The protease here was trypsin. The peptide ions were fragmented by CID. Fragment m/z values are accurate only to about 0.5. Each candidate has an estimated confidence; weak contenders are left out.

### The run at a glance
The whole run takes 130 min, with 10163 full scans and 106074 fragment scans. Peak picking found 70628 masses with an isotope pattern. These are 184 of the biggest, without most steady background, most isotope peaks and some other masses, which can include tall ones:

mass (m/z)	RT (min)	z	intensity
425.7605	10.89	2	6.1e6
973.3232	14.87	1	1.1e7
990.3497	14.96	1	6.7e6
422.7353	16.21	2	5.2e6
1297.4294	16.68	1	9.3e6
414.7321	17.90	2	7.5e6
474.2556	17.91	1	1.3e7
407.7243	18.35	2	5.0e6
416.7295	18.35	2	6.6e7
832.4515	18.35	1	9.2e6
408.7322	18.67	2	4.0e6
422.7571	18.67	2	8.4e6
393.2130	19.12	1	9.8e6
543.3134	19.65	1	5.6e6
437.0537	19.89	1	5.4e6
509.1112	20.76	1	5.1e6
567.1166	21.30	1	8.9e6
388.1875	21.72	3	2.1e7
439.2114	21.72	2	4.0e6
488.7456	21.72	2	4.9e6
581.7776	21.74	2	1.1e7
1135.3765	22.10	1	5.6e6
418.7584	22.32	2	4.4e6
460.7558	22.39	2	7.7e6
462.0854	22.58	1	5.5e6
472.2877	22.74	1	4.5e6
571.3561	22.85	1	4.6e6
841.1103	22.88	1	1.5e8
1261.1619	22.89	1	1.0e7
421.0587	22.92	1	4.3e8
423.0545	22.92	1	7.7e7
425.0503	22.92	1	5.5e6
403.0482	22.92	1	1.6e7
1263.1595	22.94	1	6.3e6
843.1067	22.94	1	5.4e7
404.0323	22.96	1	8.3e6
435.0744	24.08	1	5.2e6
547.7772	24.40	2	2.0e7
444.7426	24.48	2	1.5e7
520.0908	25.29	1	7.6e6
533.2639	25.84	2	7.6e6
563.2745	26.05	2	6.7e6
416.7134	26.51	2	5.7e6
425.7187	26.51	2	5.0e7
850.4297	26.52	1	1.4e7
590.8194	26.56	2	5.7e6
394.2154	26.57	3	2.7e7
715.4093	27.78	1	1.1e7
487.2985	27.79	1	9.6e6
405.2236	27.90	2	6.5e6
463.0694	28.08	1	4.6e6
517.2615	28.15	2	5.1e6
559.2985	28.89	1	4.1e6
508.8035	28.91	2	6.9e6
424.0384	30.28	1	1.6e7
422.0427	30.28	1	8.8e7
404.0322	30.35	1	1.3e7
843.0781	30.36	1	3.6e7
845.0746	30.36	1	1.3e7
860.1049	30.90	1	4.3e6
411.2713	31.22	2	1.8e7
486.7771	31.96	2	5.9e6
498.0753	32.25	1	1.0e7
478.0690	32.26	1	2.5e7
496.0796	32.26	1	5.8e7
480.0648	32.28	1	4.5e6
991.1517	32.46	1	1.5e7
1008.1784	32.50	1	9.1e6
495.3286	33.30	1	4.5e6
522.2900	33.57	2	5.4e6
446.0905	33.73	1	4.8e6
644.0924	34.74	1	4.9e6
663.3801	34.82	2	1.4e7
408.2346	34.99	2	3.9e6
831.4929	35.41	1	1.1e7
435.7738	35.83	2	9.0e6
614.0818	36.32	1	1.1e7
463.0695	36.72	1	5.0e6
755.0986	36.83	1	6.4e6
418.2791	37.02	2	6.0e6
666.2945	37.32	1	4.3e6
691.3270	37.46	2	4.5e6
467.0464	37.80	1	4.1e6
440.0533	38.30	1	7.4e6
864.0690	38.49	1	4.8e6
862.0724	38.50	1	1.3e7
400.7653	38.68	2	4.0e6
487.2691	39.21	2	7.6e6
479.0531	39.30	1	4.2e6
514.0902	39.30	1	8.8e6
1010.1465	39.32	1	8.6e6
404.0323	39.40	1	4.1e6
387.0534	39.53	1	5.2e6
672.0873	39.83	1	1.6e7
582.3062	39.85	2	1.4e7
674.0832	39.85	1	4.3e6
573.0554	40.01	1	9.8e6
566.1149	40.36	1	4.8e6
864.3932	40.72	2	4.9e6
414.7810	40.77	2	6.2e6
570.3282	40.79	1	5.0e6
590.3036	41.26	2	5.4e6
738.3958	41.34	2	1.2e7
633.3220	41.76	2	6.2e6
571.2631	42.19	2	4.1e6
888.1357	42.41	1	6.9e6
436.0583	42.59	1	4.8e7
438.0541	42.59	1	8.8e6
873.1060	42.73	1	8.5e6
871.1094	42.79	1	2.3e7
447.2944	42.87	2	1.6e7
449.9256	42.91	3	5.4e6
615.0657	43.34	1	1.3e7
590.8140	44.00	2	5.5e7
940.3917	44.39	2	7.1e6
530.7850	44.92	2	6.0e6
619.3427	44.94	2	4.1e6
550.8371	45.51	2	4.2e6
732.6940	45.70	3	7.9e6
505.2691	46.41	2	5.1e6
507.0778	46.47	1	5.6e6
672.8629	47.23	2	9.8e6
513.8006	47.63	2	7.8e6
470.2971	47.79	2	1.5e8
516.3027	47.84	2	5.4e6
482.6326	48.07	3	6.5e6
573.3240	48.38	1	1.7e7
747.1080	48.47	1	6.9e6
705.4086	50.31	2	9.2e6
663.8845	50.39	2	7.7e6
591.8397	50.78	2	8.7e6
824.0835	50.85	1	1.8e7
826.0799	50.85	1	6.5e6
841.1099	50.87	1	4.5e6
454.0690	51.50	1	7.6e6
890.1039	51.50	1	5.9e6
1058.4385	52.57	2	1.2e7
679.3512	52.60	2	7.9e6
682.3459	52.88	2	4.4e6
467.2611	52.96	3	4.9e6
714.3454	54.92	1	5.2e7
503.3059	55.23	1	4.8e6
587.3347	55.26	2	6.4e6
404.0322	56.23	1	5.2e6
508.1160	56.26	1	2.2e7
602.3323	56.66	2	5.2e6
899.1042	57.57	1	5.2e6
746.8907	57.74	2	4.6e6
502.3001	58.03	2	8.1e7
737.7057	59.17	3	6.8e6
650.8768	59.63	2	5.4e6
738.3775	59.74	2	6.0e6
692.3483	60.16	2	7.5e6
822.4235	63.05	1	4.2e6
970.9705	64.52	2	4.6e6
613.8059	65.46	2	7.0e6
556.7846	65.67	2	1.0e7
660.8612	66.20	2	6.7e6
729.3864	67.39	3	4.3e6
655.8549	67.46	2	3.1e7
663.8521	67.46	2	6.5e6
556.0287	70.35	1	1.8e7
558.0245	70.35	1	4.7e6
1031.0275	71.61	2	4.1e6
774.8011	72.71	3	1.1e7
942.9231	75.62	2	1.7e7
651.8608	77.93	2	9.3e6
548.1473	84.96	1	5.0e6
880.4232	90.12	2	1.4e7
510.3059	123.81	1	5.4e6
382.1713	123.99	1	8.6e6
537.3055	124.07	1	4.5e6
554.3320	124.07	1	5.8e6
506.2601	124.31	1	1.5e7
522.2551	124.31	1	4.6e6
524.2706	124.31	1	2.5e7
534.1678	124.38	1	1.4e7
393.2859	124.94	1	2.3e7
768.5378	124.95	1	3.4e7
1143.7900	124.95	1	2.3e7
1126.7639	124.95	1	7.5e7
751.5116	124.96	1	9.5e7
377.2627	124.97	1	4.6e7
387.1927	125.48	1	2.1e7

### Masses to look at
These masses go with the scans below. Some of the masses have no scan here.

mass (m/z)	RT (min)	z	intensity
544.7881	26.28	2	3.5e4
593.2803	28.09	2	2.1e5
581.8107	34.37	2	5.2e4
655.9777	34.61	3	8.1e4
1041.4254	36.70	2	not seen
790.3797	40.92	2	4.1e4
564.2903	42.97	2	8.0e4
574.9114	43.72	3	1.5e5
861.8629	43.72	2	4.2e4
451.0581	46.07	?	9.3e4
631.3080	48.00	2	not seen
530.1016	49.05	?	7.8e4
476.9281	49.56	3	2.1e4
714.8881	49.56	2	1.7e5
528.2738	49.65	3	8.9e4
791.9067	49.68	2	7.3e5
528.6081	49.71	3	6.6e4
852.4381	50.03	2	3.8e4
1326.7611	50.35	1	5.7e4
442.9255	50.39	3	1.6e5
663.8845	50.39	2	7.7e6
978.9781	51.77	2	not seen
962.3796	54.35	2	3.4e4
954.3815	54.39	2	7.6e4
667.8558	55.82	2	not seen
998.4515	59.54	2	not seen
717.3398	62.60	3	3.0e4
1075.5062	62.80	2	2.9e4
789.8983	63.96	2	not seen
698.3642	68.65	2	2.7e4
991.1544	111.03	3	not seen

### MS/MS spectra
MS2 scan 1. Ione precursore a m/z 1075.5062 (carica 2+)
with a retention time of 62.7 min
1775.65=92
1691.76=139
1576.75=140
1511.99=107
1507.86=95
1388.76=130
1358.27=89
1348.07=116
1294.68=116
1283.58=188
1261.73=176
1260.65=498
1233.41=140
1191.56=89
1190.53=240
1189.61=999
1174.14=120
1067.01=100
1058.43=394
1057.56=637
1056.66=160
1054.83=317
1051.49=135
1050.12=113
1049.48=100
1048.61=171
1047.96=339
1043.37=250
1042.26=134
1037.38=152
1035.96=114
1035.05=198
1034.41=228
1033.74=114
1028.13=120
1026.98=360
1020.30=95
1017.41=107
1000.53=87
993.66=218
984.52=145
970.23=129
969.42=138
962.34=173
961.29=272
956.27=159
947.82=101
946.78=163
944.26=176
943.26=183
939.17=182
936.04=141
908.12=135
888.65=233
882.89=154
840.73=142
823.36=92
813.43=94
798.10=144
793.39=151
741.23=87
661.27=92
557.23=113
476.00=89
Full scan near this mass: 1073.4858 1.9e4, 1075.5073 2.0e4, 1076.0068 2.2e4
Interpretation: ANC[Carbamidomethyl]IDSTQAPEAVFAAEVEK (fairly high, 90%)
Fragment annotation: b5-NH3 at 557.23; b6 at 661.27; y7 at 793.39; b9-H2O at 943.26; b9 at 961.29; b9 iso1 at 962.34; y11 at 1189.61; y11 iso1 at 1190.53; y12 at 1260.65; y12 iso1 at 1261.73; y13 at 1388.76; y15 at 1576.75; y16 at 1691.76; b17 at 1775.65

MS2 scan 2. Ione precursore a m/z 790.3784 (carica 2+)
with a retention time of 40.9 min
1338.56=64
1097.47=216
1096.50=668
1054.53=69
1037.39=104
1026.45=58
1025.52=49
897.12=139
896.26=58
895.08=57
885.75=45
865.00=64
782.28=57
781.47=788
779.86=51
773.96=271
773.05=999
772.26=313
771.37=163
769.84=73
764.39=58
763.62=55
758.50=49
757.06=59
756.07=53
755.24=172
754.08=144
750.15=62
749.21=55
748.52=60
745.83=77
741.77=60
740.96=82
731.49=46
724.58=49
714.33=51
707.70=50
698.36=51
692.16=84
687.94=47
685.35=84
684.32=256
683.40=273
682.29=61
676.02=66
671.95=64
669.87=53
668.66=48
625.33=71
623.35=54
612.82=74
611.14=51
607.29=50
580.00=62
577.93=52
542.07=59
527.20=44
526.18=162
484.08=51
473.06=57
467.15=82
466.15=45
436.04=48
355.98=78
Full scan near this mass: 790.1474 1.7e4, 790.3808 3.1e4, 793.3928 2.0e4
Interpretation: QLNQPDC[Carbamidomethyl]VVSTYR (high, 99%)
Fragment annotation: b4-H2O at 466.15; b4-NH3 at 467.15; y4 at 526.18; y4 iso1 at 527.20; y5-H2O at 607.29; y10^2 at 612.82; y5 at 625.33; y11^2 at 669.87; prec-H2O^2 at 781.47; a9 at 1026.45; b9-NH3 at 1037.39; b9 at 1054.53; y9 at 1096.50; y9 iso1 at 1097.47; y11 at 1338.56

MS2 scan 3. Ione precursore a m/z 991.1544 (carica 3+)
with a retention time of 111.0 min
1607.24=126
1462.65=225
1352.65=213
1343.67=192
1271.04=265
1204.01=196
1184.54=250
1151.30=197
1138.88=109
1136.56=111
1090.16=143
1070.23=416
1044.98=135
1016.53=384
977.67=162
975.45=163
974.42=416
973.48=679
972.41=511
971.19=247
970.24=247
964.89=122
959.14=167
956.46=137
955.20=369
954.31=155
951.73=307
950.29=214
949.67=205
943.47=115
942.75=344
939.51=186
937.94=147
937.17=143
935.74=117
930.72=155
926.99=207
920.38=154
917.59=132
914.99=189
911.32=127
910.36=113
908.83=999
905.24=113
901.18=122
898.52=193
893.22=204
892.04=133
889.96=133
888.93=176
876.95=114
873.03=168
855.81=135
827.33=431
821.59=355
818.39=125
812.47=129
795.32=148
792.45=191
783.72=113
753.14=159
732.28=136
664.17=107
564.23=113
Interpretation: none found

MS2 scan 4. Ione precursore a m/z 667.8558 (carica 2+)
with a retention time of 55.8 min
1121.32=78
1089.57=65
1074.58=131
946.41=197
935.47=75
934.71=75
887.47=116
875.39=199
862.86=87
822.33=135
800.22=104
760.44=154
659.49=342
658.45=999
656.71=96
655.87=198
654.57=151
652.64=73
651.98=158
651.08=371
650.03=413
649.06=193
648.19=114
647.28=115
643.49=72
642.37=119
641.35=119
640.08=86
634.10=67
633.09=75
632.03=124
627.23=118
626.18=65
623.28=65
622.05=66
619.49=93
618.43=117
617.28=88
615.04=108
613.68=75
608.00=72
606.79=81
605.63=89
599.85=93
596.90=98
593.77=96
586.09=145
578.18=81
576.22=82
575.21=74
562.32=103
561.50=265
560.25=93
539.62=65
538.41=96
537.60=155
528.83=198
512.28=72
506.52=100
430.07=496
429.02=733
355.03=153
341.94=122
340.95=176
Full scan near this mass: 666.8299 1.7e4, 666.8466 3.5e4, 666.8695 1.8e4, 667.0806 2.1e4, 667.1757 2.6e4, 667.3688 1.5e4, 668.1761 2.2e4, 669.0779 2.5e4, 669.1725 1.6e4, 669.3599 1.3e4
Interpretation: FLQADSLSNLAR (high, 99%)
Fragment annotation: y5 at 560.25; b5 at 575.21; prec-H2O^2 at 658.45; y7 at 760.44; y8 at 875.39; y9 at 946.41; y10 at 1074.58; b10 at 1089.57

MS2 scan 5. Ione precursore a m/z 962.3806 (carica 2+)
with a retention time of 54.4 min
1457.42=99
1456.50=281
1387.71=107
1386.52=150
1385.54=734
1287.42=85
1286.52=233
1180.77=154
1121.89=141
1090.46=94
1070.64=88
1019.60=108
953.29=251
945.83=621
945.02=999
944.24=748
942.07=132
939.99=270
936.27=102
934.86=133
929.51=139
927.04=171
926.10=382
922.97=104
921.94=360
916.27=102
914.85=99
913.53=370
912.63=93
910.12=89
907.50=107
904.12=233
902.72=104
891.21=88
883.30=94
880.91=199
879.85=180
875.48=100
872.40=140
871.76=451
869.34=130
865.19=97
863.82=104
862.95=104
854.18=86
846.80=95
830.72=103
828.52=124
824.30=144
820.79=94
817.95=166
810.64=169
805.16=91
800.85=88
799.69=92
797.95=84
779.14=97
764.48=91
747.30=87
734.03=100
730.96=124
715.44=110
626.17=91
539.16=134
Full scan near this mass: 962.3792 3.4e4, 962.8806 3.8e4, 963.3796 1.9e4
Interpretation: YLYM[Oxidation]C[Carbamidomethyl]DDHTAVAGNDY (high, 99%)
Fragment annotation: y5 at 539.16; b5 at 747.30; y14^2 at 824.30; b15^2 or y15-H2O^2 at 871.76; y15^2 at 880.91; prec-H2O^2 at 953.29; b10 at 1286.52; b10 iso1 at 1287.42; b11 at 1385.54; b11 iso1 at 1386.52; b12 at 1456.50; b12 iso1 at 1457.42

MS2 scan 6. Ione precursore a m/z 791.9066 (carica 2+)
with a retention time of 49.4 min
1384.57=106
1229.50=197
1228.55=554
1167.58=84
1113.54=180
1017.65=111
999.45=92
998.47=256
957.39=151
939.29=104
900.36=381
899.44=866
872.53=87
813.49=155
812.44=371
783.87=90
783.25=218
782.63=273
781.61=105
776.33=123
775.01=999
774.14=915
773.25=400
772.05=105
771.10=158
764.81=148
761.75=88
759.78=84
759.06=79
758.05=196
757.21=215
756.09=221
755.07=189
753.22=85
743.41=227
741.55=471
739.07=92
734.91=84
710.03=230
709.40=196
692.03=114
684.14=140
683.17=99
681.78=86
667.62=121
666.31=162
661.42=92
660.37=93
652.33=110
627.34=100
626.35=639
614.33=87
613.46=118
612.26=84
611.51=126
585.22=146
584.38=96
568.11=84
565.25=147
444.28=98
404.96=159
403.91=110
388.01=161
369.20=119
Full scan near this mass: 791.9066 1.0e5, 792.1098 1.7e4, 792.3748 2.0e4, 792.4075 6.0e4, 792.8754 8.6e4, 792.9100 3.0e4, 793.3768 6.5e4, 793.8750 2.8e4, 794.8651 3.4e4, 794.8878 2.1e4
Interpretation: TPGVDDVSGEPLIQR (high, 99%)
Fragment annotation: b6 at 585.22; y5 at 626.35; y5 iso1 at 627.34; b7-H2O at 666.31; y14^2 at 741.55; b8-H2O at 753.22; y7 at 812.44; y7 iso1 at 813.49; y8 at 899.44; y8 iso1 at 900.36; b10-H2O at 939.29; b10 at 957.39; y9 at 998.47; y9 iso1 at 999.45; y10 at 1113.54; b12 at 1167.58; y11 at 1228.55; y11 iso1 at 1229.50; y13 at 1384.57

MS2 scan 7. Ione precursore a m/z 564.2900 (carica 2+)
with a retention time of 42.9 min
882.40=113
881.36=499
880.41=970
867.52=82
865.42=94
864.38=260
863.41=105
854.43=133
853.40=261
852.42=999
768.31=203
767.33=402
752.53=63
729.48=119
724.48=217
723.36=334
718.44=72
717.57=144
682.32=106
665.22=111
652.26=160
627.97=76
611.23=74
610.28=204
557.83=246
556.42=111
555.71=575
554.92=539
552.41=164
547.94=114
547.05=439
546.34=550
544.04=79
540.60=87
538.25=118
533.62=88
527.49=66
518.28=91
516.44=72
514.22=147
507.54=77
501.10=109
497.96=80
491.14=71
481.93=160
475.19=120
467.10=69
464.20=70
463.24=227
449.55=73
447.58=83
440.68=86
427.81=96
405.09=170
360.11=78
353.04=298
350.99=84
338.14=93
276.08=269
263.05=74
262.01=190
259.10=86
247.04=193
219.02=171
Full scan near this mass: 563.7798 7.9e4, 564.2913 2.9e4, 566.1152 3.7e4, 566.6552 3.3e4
Interpretation: FQELFSQTK (high, 99%)
Fragment annotation: b2-NH3 at 259.10; b2 at 276.08; b3 at 405.09; y4 at 463.24; y4 iso1 at 464.20; b4 at 518.28; prec-H2O^2 at 555.71; y5 at 610.28; y5 iso1 at 611.23; b5 at 665.22; y6 at 723.36; y7 at 852.42; y7 iso1 at 853.40; b7-NH3 at 863.41; b7 at 880.41; b7 iso1 at 881.36

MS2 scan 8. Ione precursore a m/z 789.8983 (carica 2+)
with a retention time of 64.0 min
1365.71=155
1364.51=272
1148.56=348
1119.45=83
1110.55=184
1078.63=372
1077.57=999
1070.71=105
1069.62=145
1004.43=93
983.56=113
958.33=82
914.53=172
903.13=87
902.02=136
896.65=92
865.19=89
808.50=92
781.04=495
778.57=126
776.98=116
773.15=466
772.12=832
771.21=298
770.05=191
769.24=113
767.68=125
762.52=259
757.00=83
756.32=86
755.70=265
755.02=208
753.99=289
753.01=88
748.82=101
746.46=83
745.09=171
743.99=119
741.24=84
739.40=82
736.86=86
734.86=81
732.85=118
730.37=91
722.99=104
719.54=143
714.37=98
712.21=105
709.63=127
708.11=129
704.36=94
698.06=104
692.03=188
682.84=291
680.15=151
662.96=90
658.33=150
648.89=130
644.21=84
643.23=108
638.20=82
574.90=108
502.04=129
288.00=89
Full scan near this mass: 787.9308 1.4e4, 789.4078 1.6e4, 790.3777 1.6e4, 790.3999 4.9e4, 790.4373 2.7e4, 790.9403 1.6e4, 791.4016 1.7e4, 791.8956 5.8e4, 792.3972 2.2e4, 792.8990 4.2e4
Interpretation: TLSEAPIEEVFTDK (fairly high, 90%)
Fragment annotation: y10^2 at 574.90; y12^2 at 682.84; b7 at 712.21; y13^2 at 739.40; prec-H2O^2 at 781.04; b10 at 1069.62; b10 iso1 at 1070.71; y9 at 1077.57; y9 iso1 at 1078.63; y10 at 1148.56; y12 at 1364.51; y12 iso1 at 1365.71

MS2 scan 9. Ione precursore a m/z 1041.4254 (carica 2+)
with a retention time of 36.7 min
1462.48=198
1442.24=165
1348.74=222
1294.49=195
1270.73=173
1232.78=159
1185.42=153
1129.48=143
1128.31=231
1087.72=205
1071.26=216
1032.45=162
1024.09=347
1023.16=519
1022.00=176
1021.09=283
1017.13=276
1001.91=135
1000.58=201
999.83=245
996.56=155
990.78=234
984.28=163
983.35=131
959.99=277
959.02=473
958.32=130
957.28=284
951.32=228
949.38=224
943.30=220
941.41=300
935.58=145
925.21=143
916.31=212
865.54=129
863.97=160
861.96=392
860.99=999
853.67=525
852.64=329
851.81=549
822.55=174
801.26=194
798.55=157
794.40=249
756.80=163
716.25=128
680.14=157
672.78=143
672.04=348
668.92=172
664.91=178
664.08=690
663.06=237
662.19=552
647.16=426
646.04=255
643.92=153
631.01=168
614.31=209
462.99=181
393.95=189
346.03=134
Interpretation: GGGGYGGGGGGYGGGGYGGGGGYGGGR (fairly high, 90%)
Fragment annotation: y4 at 346.03; y8-H2O at 662.19; y8-H2O iso1 at 663.06; y8 at 680.14; b11-H2O at 716.25; y10 at 794.40; y11 at 957.28; y11 iso1 at 958.32; y25^2 at 984.28; prec-H2O^2 at 1032.45; y13 at 1071.26; y14 at 1128.31; y14 iso1 at 1129.48; y15 at 1185.42; y18 at 1462.48

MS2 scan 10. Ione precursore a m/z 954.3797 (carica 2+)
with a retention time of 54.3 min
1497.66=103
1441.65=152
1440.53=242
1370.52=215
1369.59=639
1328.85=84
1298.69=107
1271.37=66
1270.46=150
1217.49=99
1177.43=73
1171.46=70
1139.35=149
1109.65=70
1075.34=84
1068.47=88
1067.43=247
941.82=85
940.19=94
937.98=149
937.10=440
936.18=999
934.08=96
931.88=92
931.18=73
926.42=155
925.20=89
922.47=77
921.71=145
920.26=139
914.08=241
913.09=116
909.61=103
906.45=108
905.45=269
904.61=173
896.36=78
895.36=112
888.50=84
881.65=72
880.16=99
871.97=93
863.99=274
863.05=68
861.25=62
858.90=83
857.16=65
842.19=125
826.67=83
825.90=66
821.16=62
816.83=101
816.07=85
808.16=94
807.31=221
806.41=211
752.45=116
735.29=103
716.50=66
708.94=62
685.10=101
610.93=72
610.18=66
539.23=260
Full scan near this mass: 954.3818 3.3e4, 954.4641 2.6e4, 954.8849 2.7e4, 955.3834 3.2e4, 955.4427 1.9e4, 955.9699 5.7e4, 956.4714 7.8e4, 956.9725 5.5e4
Relative to scan 5, the neutral mass is about 16.00 Da lighter. The peaks in common include that scan's y5. Shifted by that mass: scan 5's b10 to 1270.46, b11 to 1369.59, b12 to 1440.53.
Interpretation: YLYMC[Carbamidomethyl]DDHTAVAGNDY (high, 99%)
Fragment annotation: y5 at 539.23; b15^2 or y15-H2O^2 at 863.99; a9 at 1171.46; y11 at 1177.43; b10 at 1270.46; b10 iso1 at 1271.37; b11 at 1369.59; b11 iso1 at 1370.52; b12 at 1440.53; b12 iso1 at 1441.65; b13 at 1497.66

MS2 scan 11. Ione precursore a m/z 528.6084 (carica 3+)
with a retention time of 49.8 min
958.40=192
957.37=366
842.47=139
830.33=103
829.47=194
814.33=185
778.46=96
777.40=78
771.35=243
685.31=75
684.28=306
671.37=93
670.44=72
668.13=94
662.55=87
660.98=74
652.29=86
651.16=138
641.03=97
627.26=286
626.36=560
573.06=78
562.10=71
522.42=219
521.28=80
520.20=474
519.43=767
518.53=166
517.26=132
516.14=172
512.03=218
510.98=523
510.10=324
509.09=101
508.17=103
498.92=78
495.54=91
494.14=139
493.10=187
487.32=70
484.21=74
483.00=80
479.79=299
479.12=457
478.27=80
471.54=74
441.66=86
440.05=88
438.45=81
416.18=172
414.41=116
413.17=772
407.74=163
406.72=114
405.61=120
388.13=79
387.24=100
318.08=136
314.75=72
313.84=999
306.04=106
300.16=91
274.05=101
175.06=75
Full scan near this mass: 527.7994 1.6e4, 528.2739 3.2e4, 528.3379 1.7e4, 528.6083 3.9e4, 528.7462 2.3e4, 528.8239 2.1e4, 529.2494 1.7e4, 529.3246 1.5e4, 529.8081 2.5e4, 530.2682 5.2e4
Interpretation: TPGVDDVSGEPLIQR picked at isotope +1 (low, 55%) / something else (low, 45%)
Fragment annotation: y1 at 175.06; y5^2 at 313.84; b9-H2O^2 at 405.61; y3 at 416.18; b10^2 at 479.12; prec-H2O^3 at 522.42; y5 at 626.36; y5 iso1 at 627.26; b13^2 at 641.03; b7 at 684.28; b7 iso1 at 685.31; b8 at 771.35; b10 at 957.37; b10 iso1 at 958.40

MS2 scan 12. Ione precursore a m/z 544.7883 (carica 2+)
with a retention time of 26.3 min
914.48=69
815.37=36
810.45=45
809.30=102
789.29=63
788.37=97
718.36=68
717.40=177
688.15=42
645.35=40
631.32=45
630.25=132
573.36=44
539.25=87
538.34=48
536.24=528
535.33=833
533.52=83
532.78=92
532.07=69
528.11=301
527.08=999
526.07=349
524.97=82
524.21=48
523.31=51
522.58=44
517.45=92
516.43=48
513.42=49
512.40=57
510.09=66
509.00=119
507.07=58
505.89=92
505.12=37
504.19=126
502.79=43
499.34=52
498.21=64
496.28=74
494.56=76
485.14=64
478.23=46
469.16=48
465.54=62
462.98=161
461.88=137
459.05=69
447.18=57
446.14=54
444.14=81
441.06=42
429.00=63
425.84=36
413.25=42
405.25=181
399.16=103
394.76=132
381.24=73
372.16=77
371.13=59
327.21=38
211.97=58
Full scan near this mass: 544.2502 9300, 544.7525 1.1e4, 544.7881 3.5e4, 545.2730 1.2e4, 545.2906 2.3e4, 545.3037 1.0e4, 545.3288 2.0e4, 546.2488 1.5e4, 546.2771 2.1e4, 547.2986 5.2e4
Interpretation: ASAAASGEGLVR (high, 99%)
Fragment annotation: b3-H2O at 211.97; b5 at 372.16; y8^2 at 394.76; b6-H2O at 441.06; y4 at 444.14; b6 at 459.05; b7-H2O at 498.21; prec-H2O^2 at 535.33; y5 at 573.36; y6 at 630.25; y6 iso1 at 631.32; b8 at 645.35; y7 at 717.40; y7 iso1 at 718.36; y8 at 788.37; y8 iso1 at 789.29; b10 at 815.37; b11 at 914.48

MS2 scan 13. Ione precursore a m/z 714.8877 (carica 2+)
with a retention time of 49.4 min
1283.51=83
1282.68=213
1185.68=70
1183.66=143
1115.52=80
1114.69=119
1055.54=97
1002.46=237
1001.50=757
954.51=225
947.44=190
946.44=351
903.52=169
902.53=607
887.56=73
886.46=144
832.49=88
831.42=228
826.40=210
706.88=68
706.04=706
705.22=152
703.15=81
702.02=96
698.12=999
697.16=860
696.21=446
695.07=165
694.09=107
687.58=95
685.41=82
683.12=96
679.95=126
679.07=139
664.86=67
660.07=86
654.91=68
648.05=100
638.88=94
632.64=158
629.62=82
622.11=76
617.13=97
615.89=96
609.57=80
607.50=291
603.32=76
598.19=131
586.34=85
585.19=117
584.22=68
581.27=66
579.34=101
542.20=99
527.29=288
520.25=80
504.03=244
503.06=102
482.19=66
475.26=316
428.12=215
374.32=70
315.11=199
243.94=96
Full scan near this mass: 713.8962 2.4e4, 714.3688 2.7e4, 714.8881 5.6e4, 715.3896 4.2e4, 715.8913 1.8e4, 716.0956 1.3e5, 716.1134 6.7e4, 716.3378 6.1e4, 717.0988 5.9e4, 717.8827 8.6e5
Interpretation: NEAIVADLQTQVK (high, 99%)
Fragment annotation: b2 at 243.94; b3 at 315.11; y3 at 374.32; b4 at 428.12; y4 at 475.26; b5 at 527.29; b6-NH3 at 581.27; b6 at 598.19; y5 at 603.32; prec-H2O^2 at 706.04; b8 at 826.40; y7 at 831.42; y7 iso1 at 832.49; y8 at 902.53; y8 iso1 at 903.52; b9 at 954.51; y9 at 1001.50; y9 iso1 at 1002.46; b10 at 1055.54; y10 at 1114.69; y10 iso1 at 1115.52; b11 at 1183.66; y11 at 1185.68; b12 at 1282.68; b12 iso1 at 1283.51

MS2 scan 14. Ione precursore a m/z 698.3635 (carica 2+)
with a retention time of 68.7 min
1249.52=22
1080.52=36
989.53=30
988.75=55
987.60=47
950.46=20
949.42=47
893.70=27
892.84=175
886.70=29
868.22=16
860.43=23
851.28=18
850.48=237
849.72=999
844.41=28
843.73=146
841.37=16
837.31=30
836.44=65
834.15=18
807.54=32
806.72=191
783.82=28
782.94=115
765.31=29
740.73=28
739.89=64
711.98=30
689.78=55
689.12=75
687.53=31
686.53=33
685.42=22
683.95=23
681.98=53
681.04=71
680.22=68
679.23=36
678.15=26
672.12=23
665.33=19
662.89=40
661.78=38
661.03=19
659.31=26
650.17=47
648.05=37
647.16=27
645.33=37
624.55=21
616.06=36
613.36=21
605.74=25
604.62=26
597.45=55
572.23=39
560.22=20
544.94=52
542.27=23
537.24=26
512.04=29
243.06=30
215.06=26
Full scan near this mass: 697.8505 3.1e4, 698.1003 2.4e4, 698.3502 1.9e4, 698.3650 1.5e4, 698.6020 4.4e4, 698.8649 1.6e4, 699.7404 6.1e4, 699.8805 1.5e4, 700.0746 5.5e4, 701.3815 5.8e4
Interpretation: TTIMLADLQDFK (fairly high, 90%)
Fragment annotation: y4 at 537.24; b5-H2O at 542.27; b5 at 560.22; b6-H2O at 613.36; y5 at 650.17; y6 at 765.31; y7 at 836.44; y7 iso1 at 837.31; b8-H2O at 841.37; y8 at 949.42; y8 iso1 at 950.46; b9 at 987.60; y9 at 1080.52; b11 at 1249.52

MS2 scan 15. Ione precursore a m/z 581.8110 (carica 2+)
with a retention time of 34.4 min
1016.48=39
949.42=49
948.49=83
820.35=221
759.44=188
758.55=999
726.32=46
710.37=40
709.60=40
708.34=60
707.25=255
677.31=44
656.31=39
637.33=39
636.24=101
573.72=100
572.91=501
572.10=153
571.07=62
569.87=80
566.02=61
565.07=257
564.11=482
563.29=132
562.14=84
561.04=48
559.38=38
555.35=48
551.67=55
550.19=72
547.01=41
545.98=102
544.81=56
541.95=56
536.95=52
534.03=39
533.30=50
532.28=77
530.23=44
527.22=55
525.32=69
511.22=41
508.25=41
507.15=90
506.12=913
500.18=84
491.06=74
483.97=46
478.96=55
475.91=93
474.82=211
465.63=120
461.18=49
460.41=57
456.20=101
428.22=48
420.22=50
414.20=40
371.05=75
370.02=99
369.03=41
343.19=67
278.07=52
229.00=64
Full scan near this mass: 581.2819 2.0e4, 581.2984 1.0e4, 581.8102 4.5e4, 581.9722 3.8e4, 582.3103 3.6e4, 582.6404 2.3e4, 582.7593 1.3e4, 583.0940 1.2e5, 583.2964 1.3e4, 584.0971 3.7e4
Interpretation: ITQIAESC[Carbamidomethyl]LK (high, 99%)
Fragment annotation: b3 at 343.19; y3 at 420.22; a4 at 428.22; b4 at 456.20; y8-H2O^2 at 465.63; y8^2 at 474.82; y4 at 507.15; y4 iso1 at 508.25; y9^2 at 525.32; b5 at 527.22; prec-H2O^2 at 572.91; y5 at 636.24; y5 iso1 at 637.33; b6 at 656.31; y6 at 707.25; y6 iso1 at 708.34; b7-NH3 at 726.32; y7 at 820.35; y8 at 948.49; y8 iso1 at 949.42; b9 at 1016.48

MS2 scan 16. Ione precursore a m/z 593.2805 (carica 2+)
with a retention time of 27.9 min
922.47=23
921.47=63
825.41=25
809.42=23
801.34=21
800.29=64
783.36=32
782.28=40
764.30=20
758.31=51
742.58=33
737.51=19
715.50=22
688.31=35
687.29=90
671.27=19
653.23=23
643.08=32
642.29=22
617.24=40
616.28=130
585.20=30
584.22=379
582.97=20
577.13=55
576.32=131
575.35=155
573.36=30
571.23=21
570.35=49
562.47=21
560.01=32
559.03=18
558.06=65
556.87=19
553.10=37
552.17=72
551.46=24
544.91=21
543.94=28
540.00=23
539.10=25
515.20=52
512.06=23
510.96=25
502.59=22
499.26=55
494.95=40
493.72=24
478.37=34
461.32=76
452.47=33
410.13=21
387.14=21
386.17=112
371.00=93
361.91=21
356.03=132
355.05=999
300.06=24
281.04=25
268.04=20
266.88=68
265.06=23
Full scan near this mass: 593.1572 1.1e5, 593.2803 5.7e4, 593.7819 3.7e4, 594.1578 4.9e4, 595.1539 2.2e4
Interpretation: YTYAATEPGGR (high, 99%)
Fragment annotation: b2 at 265.06; y4 at 386.17; y4 iso1 at 387.14; b3-H2O at 410.13; b4 at 499.26; y5 at 515.20; b5-H2O at 552.17; b5 at 570.35; b5 iso1 at 571.23; prec-H2O^2 at 584.22; y6 at 616.28; y6 iso1 at 617.24; b6-H2O at 653.23; b6 at 671.27; y7 at 687.29; y7 iso1 at 688.31; y8 at 758.31; b7-H2O at 782.28; b7 at 800.29; b7 iso1 at 801.34; y9 at 921.47; y9 iso1 at 922.47

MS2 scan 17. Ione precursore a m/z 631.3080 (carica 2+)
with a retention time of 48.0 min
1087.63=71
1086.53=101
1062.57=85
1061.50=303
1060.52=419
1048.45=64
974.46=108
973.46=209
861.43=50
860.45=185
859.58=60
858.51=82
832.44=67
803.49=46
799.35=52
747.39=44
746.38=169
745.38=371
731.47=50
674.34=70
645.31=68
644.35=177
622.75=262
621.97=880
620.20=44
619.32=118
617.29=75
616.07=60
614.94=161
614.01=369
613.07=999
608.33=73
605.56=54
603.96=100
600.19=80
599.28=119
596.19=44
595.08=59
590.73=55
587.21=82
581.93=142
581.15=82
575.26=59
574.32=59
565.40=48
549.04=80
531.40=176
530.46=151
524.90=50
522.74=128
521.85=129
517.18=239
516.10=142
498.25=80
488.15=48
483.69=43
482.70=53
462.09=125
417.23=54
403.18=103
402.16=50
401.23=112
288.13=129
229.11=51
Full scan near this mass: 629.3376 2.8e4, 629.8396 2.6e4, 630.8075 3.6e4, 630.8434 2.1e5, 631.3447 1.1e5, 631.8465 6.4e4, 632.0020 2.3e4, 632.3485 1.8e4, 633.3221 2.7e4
Interpretation: LAETDSKPEDR picked at isotope +1 (high, 99%)
Fragment annotation: y3-H2O at 401.23; y4-H2O at 498.25; y4 at 516.10; y10^2 at 574.32; b6-H2O at 599.28; b6 at 617.29; prec-H2O^2 at 621.97; y5 at 644.35; y5 iso1 at 645.31; y6 at 731.47; b7 at 745.38; b7 iso1 at 746.38; b10 at 1086.53; b10 iso1 at 1087.63

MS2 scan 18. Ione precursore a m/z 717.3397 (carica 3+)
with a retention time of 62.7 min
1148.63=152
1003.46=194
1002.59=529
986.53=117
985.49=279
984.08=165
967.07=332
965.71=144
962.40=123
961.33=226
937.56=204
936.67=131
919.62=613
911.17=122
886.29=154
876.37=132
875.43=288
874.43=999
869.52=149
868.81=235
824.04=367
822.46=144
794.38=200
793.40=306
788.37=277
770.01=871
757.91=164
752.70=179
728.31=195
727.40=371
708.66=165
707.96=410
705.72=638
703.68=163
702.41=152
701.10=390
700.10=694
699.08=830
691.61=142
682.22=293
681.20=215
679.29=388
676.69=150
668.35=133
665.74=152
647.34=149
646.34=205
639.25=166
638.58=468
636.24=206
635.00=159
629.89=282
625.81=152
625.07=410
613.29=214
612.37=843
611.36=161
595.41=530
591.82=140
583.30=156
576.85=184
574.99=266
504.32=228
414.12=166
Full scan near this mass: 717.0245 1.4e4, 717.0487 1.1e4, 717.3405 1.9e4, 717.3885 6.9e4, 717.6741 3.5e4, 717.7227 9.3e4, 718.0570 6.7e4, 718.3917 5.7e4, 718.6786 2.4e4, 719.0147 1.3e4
Interpretation: ANC[Carbamidomethyl]IDSTQAPEAVFAAEVEK (fairly high, 90%)
Fragment annotation: y4 at 504.32; y11^2 at 595.41; b12^2 at 629.89; y6 at 646.34; b13^2 at 679.29; b15^2 at 788.37; y7 at 793.40; y7 iso1 at 794.38; b16^2 at 824.04; b9 at 961.33; b9 iso1 at 962.40; b19^2 at 1002.59

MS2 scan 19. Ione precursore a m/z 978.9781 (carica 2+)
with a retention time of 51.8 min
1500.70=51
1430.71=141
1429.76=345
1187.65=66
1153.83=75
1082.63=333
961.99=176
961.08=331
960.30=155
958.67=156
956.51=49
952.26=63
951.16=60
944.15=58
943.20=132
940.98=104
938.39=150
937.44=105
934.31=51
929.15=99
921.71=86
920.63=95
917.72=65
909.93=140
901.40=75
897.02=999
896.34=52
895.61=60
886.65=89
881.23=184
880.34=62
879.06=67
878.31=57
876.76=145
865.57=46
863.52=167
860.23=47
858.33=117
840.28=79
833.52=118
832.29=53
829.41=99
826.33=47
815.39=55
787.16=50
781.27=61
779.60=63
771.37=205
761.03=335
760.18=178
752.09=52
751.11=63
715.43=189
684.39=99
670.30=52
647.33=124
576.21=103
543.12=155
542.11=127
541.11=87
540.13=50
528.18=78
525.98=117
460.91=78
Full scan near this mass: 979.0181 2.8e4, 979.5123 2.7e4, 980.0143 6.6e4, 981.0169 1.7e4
Interpretation: ELDVAPSSEDGPIASTVNR (fairly high, 90%)
Fragment annotation: b5 at 528.18; y5 at 576.21; y6 at 647.33; a7 at 684.39; y14^2 at 715.43; y15^2 at 751.11; y7 at 760.18; a8 at 771.37; b8-H2O at 781.27; y9-H2O at 896.34; b11-H2O at 1082.63; y14 at 1429.76; y14 iso1 at 1430.71; y15 at 1500.70

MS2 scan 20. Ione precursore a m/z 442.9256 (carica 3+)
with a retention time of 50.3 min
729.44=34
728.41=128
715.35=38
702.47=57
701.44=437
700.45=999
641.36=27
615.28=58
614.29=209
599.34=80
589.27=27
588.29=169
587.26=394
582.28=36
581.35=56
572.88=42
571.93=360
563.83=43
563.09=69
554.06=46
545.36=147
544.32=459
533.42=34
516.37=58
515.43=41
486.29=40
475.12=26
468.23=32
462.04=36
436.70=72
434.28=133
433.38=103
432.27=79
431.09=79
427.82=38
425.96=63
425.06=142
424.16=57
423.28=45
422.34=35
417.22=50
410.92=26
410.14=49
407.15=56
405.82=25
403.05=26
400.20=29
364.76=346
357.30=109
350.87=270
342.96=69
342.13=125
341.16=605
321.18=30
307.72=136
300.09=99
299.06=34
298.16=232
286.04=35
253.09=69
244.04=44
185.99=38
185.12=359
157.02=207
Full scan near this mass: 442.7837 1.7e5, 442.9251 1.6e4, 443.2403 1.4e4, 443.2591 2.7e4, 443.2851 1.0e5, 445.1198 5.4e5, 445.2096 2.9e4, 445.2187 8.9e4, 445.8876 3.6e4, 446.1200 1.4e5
Interpretation: AILSTINPELQK (fairly high, 90%)
Fragment annotation: a2 at 157.02; b2 at 185.12; b3 at 298.16; b6^2 at 300.09; y5^2 at 307.72; b7^2 at 357.30; y6^2 at 364.76; b5-H2O at 468.23; b5 at 486.29; y10^2 at 571.93; b6-H2O at 581.35; b6 at 599.34; y5 at 614.29; y5 iso1 at 615.28; y6 at 728.41; y6 iso1 at 729.44

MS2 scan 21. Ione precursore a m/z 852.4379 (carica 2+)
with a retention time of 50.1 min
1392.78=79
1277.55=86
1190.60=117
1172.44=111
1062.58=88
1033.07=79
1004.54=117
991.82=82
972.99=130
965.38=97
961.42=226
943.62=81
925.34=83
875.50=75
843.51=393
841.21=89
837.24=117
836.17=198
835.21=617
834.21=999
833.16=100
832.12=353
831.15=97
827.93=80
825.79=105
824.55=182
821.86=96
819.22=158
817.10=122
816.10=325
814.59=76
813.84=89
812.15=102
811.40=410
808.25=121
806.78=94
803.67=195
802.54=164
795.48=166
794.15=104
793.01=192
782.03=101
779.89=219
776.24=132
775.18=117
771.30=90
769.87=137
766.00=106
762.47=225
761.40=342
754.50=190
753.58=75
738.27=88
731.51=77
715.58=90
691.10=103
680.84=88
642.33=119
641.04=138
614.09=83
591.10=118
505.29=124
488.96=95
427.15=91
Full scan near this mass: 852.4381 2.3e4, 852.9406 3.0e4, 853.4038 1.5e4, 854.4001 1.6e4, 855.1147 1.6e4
Interpretation: TPLDSQTSLGSEEVIK (fairly high, 90%)
Fragment annotation: b4 at 427.15; b6 at 642.33; y14^2 at 753.58; y7 at 761.40; prec-H2O^2 at 843.51; b9 at 943.62; y9 at 961.42; y10 at 1062.58; y11 at 1190.60; y12 at 1277.55; y13 at 1392.78

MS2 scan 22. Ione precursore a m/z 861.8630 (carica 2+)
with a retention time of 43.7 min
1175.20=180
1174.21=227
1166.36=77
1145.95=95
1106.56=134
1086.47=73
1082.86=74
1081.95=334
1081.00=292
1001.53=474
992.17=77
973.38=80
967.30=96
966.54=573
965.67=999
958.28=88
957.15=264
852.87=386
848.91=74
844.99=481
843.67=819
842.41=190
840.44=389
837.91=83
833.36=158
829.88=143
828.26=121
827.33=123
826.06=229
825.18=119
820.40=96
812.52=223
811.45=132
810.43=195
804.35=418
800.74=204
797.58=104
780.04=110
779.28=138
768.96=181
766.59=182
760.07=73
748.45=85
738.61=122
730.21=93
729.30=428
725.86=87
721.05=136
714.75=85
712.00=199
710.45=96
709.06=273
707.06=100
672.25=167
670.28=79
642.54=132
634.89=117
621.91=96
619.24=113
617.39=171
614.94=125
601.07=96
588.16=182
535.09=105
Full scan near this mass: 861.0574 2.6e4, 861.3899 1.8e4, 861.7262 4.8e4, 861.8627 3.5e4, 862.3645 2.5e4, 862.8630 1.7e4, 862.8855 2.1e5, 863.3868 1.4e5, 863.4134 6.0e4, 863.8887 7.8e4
Interpretation: DATSDFEDIGHSDSAR (high, 99%)
Fragment annotation: y5 at 535.09; y11^2 at 617.39; b6-H2O at 619.24; y6 at 672.25; y7 at 729.30; y7 iso1 at 730.21; y14-H2O^2 at 760.07; y14^2 at 768.96; y15^2 at 804.35; y8 at 842.41; prec-H2O^2 at 852.87; y10 at 1086.47

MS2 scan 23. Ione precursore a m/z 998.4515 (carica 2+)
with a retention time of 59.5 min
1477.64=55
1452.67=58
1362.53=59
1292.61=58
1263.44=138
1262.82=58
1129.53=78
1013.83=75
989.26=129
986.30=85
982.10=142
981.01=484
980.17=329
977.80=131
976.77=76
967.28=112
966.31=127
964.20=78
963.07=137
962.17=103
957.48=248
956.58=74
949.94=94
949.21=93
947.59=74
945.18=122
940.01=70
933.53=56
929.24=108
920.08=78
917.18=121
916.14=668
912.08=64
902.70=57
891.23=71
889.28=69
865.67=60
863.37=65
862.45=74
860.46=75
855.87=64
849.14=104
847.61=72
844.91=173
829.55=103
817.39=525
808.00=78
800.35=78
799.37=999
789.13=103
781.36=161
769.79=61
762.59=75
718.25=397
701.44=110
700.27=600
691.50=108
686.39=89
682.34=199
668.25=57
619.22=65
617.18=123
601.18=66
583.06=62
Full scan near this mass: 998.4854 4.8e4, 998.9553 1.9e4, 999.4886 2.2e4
Interpretation: LYEDLVENEEAC[Carbamidomethyl]QLDR (fairly high, 90%)
Fragment annotation: y5 at 691.50; y14^2 at 860.46; b7 at 862.45; y7 at 891.23; prec-H2O^2 at 989.26; y10 at 1263.44; y11 at 1362.53

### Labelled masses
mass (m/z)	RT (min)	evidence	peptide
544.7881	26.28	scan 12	ASAAASGEGLVR
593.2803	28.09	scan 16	YTYAATEPGGR
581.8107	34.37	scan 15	ITQIAESC[Carbamidomethyl]LK
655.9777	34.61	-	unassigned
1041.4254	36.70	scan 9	GGGGYGGGGGGYGGGGYGGGGGYGGGR
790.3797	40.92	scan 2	QLNQPDC[Carbamidomethyl]VVSTYR
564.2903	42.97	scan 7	FQELFSQTK
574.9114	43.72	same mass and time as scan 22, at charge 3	DATSDFEDIGHSDSAR
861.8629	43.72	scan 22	DATSDFEDIGHSDSAR
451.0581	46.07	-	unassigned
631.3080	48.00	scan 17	LAETDSKPEDR picked at isotope +1
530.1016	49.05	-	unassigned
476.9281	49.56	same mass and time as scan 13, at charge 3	NEAIVADLQTQVK
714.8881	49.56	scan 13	NEAIVADLQTQVK
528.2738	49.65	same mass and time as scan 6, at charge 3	TPGVDDVSGEPLIQR
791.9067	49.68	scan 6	TPGVDDVSGEPLIQR
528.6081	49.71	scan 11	TPGVDDVSGEPLIQR picked at isotope +1 (uncertain)
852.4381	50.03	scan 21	TPLDSQTSLGSEEVIK
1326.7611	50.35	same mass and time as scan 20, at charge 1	AILSTINPELQK
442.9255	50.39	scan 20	AILSTINPELQK
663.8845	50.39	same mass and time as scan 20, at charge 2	AILSTINPELQK
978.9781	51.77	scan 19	ELDVAPSSEDGPIASTVNR
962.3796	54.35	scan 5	YLYM[Oxidation]C[Carbamidomethyl]DDHTAVAGNDY
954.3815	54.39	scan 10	YLYMC[Carbamidomethyl]DDHTAVAGNDY
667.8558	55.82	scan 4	FLQADSLSNLAR
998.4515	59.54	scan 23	LYEDLVENEEAC[Carbamidomethyl]QLDR
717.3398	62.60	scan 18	ANC[Carbamidomethyl]IDSTQAPEAVFAAEVEK
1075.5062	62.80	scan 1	ANC[Carbamidomethyl]IDSTQAPEAVFAAEVEK
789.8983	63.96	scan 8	TLSEAPIEEVFTDK
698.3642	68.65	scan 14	TTIMLADLQDFK
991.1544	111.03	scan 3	unassigned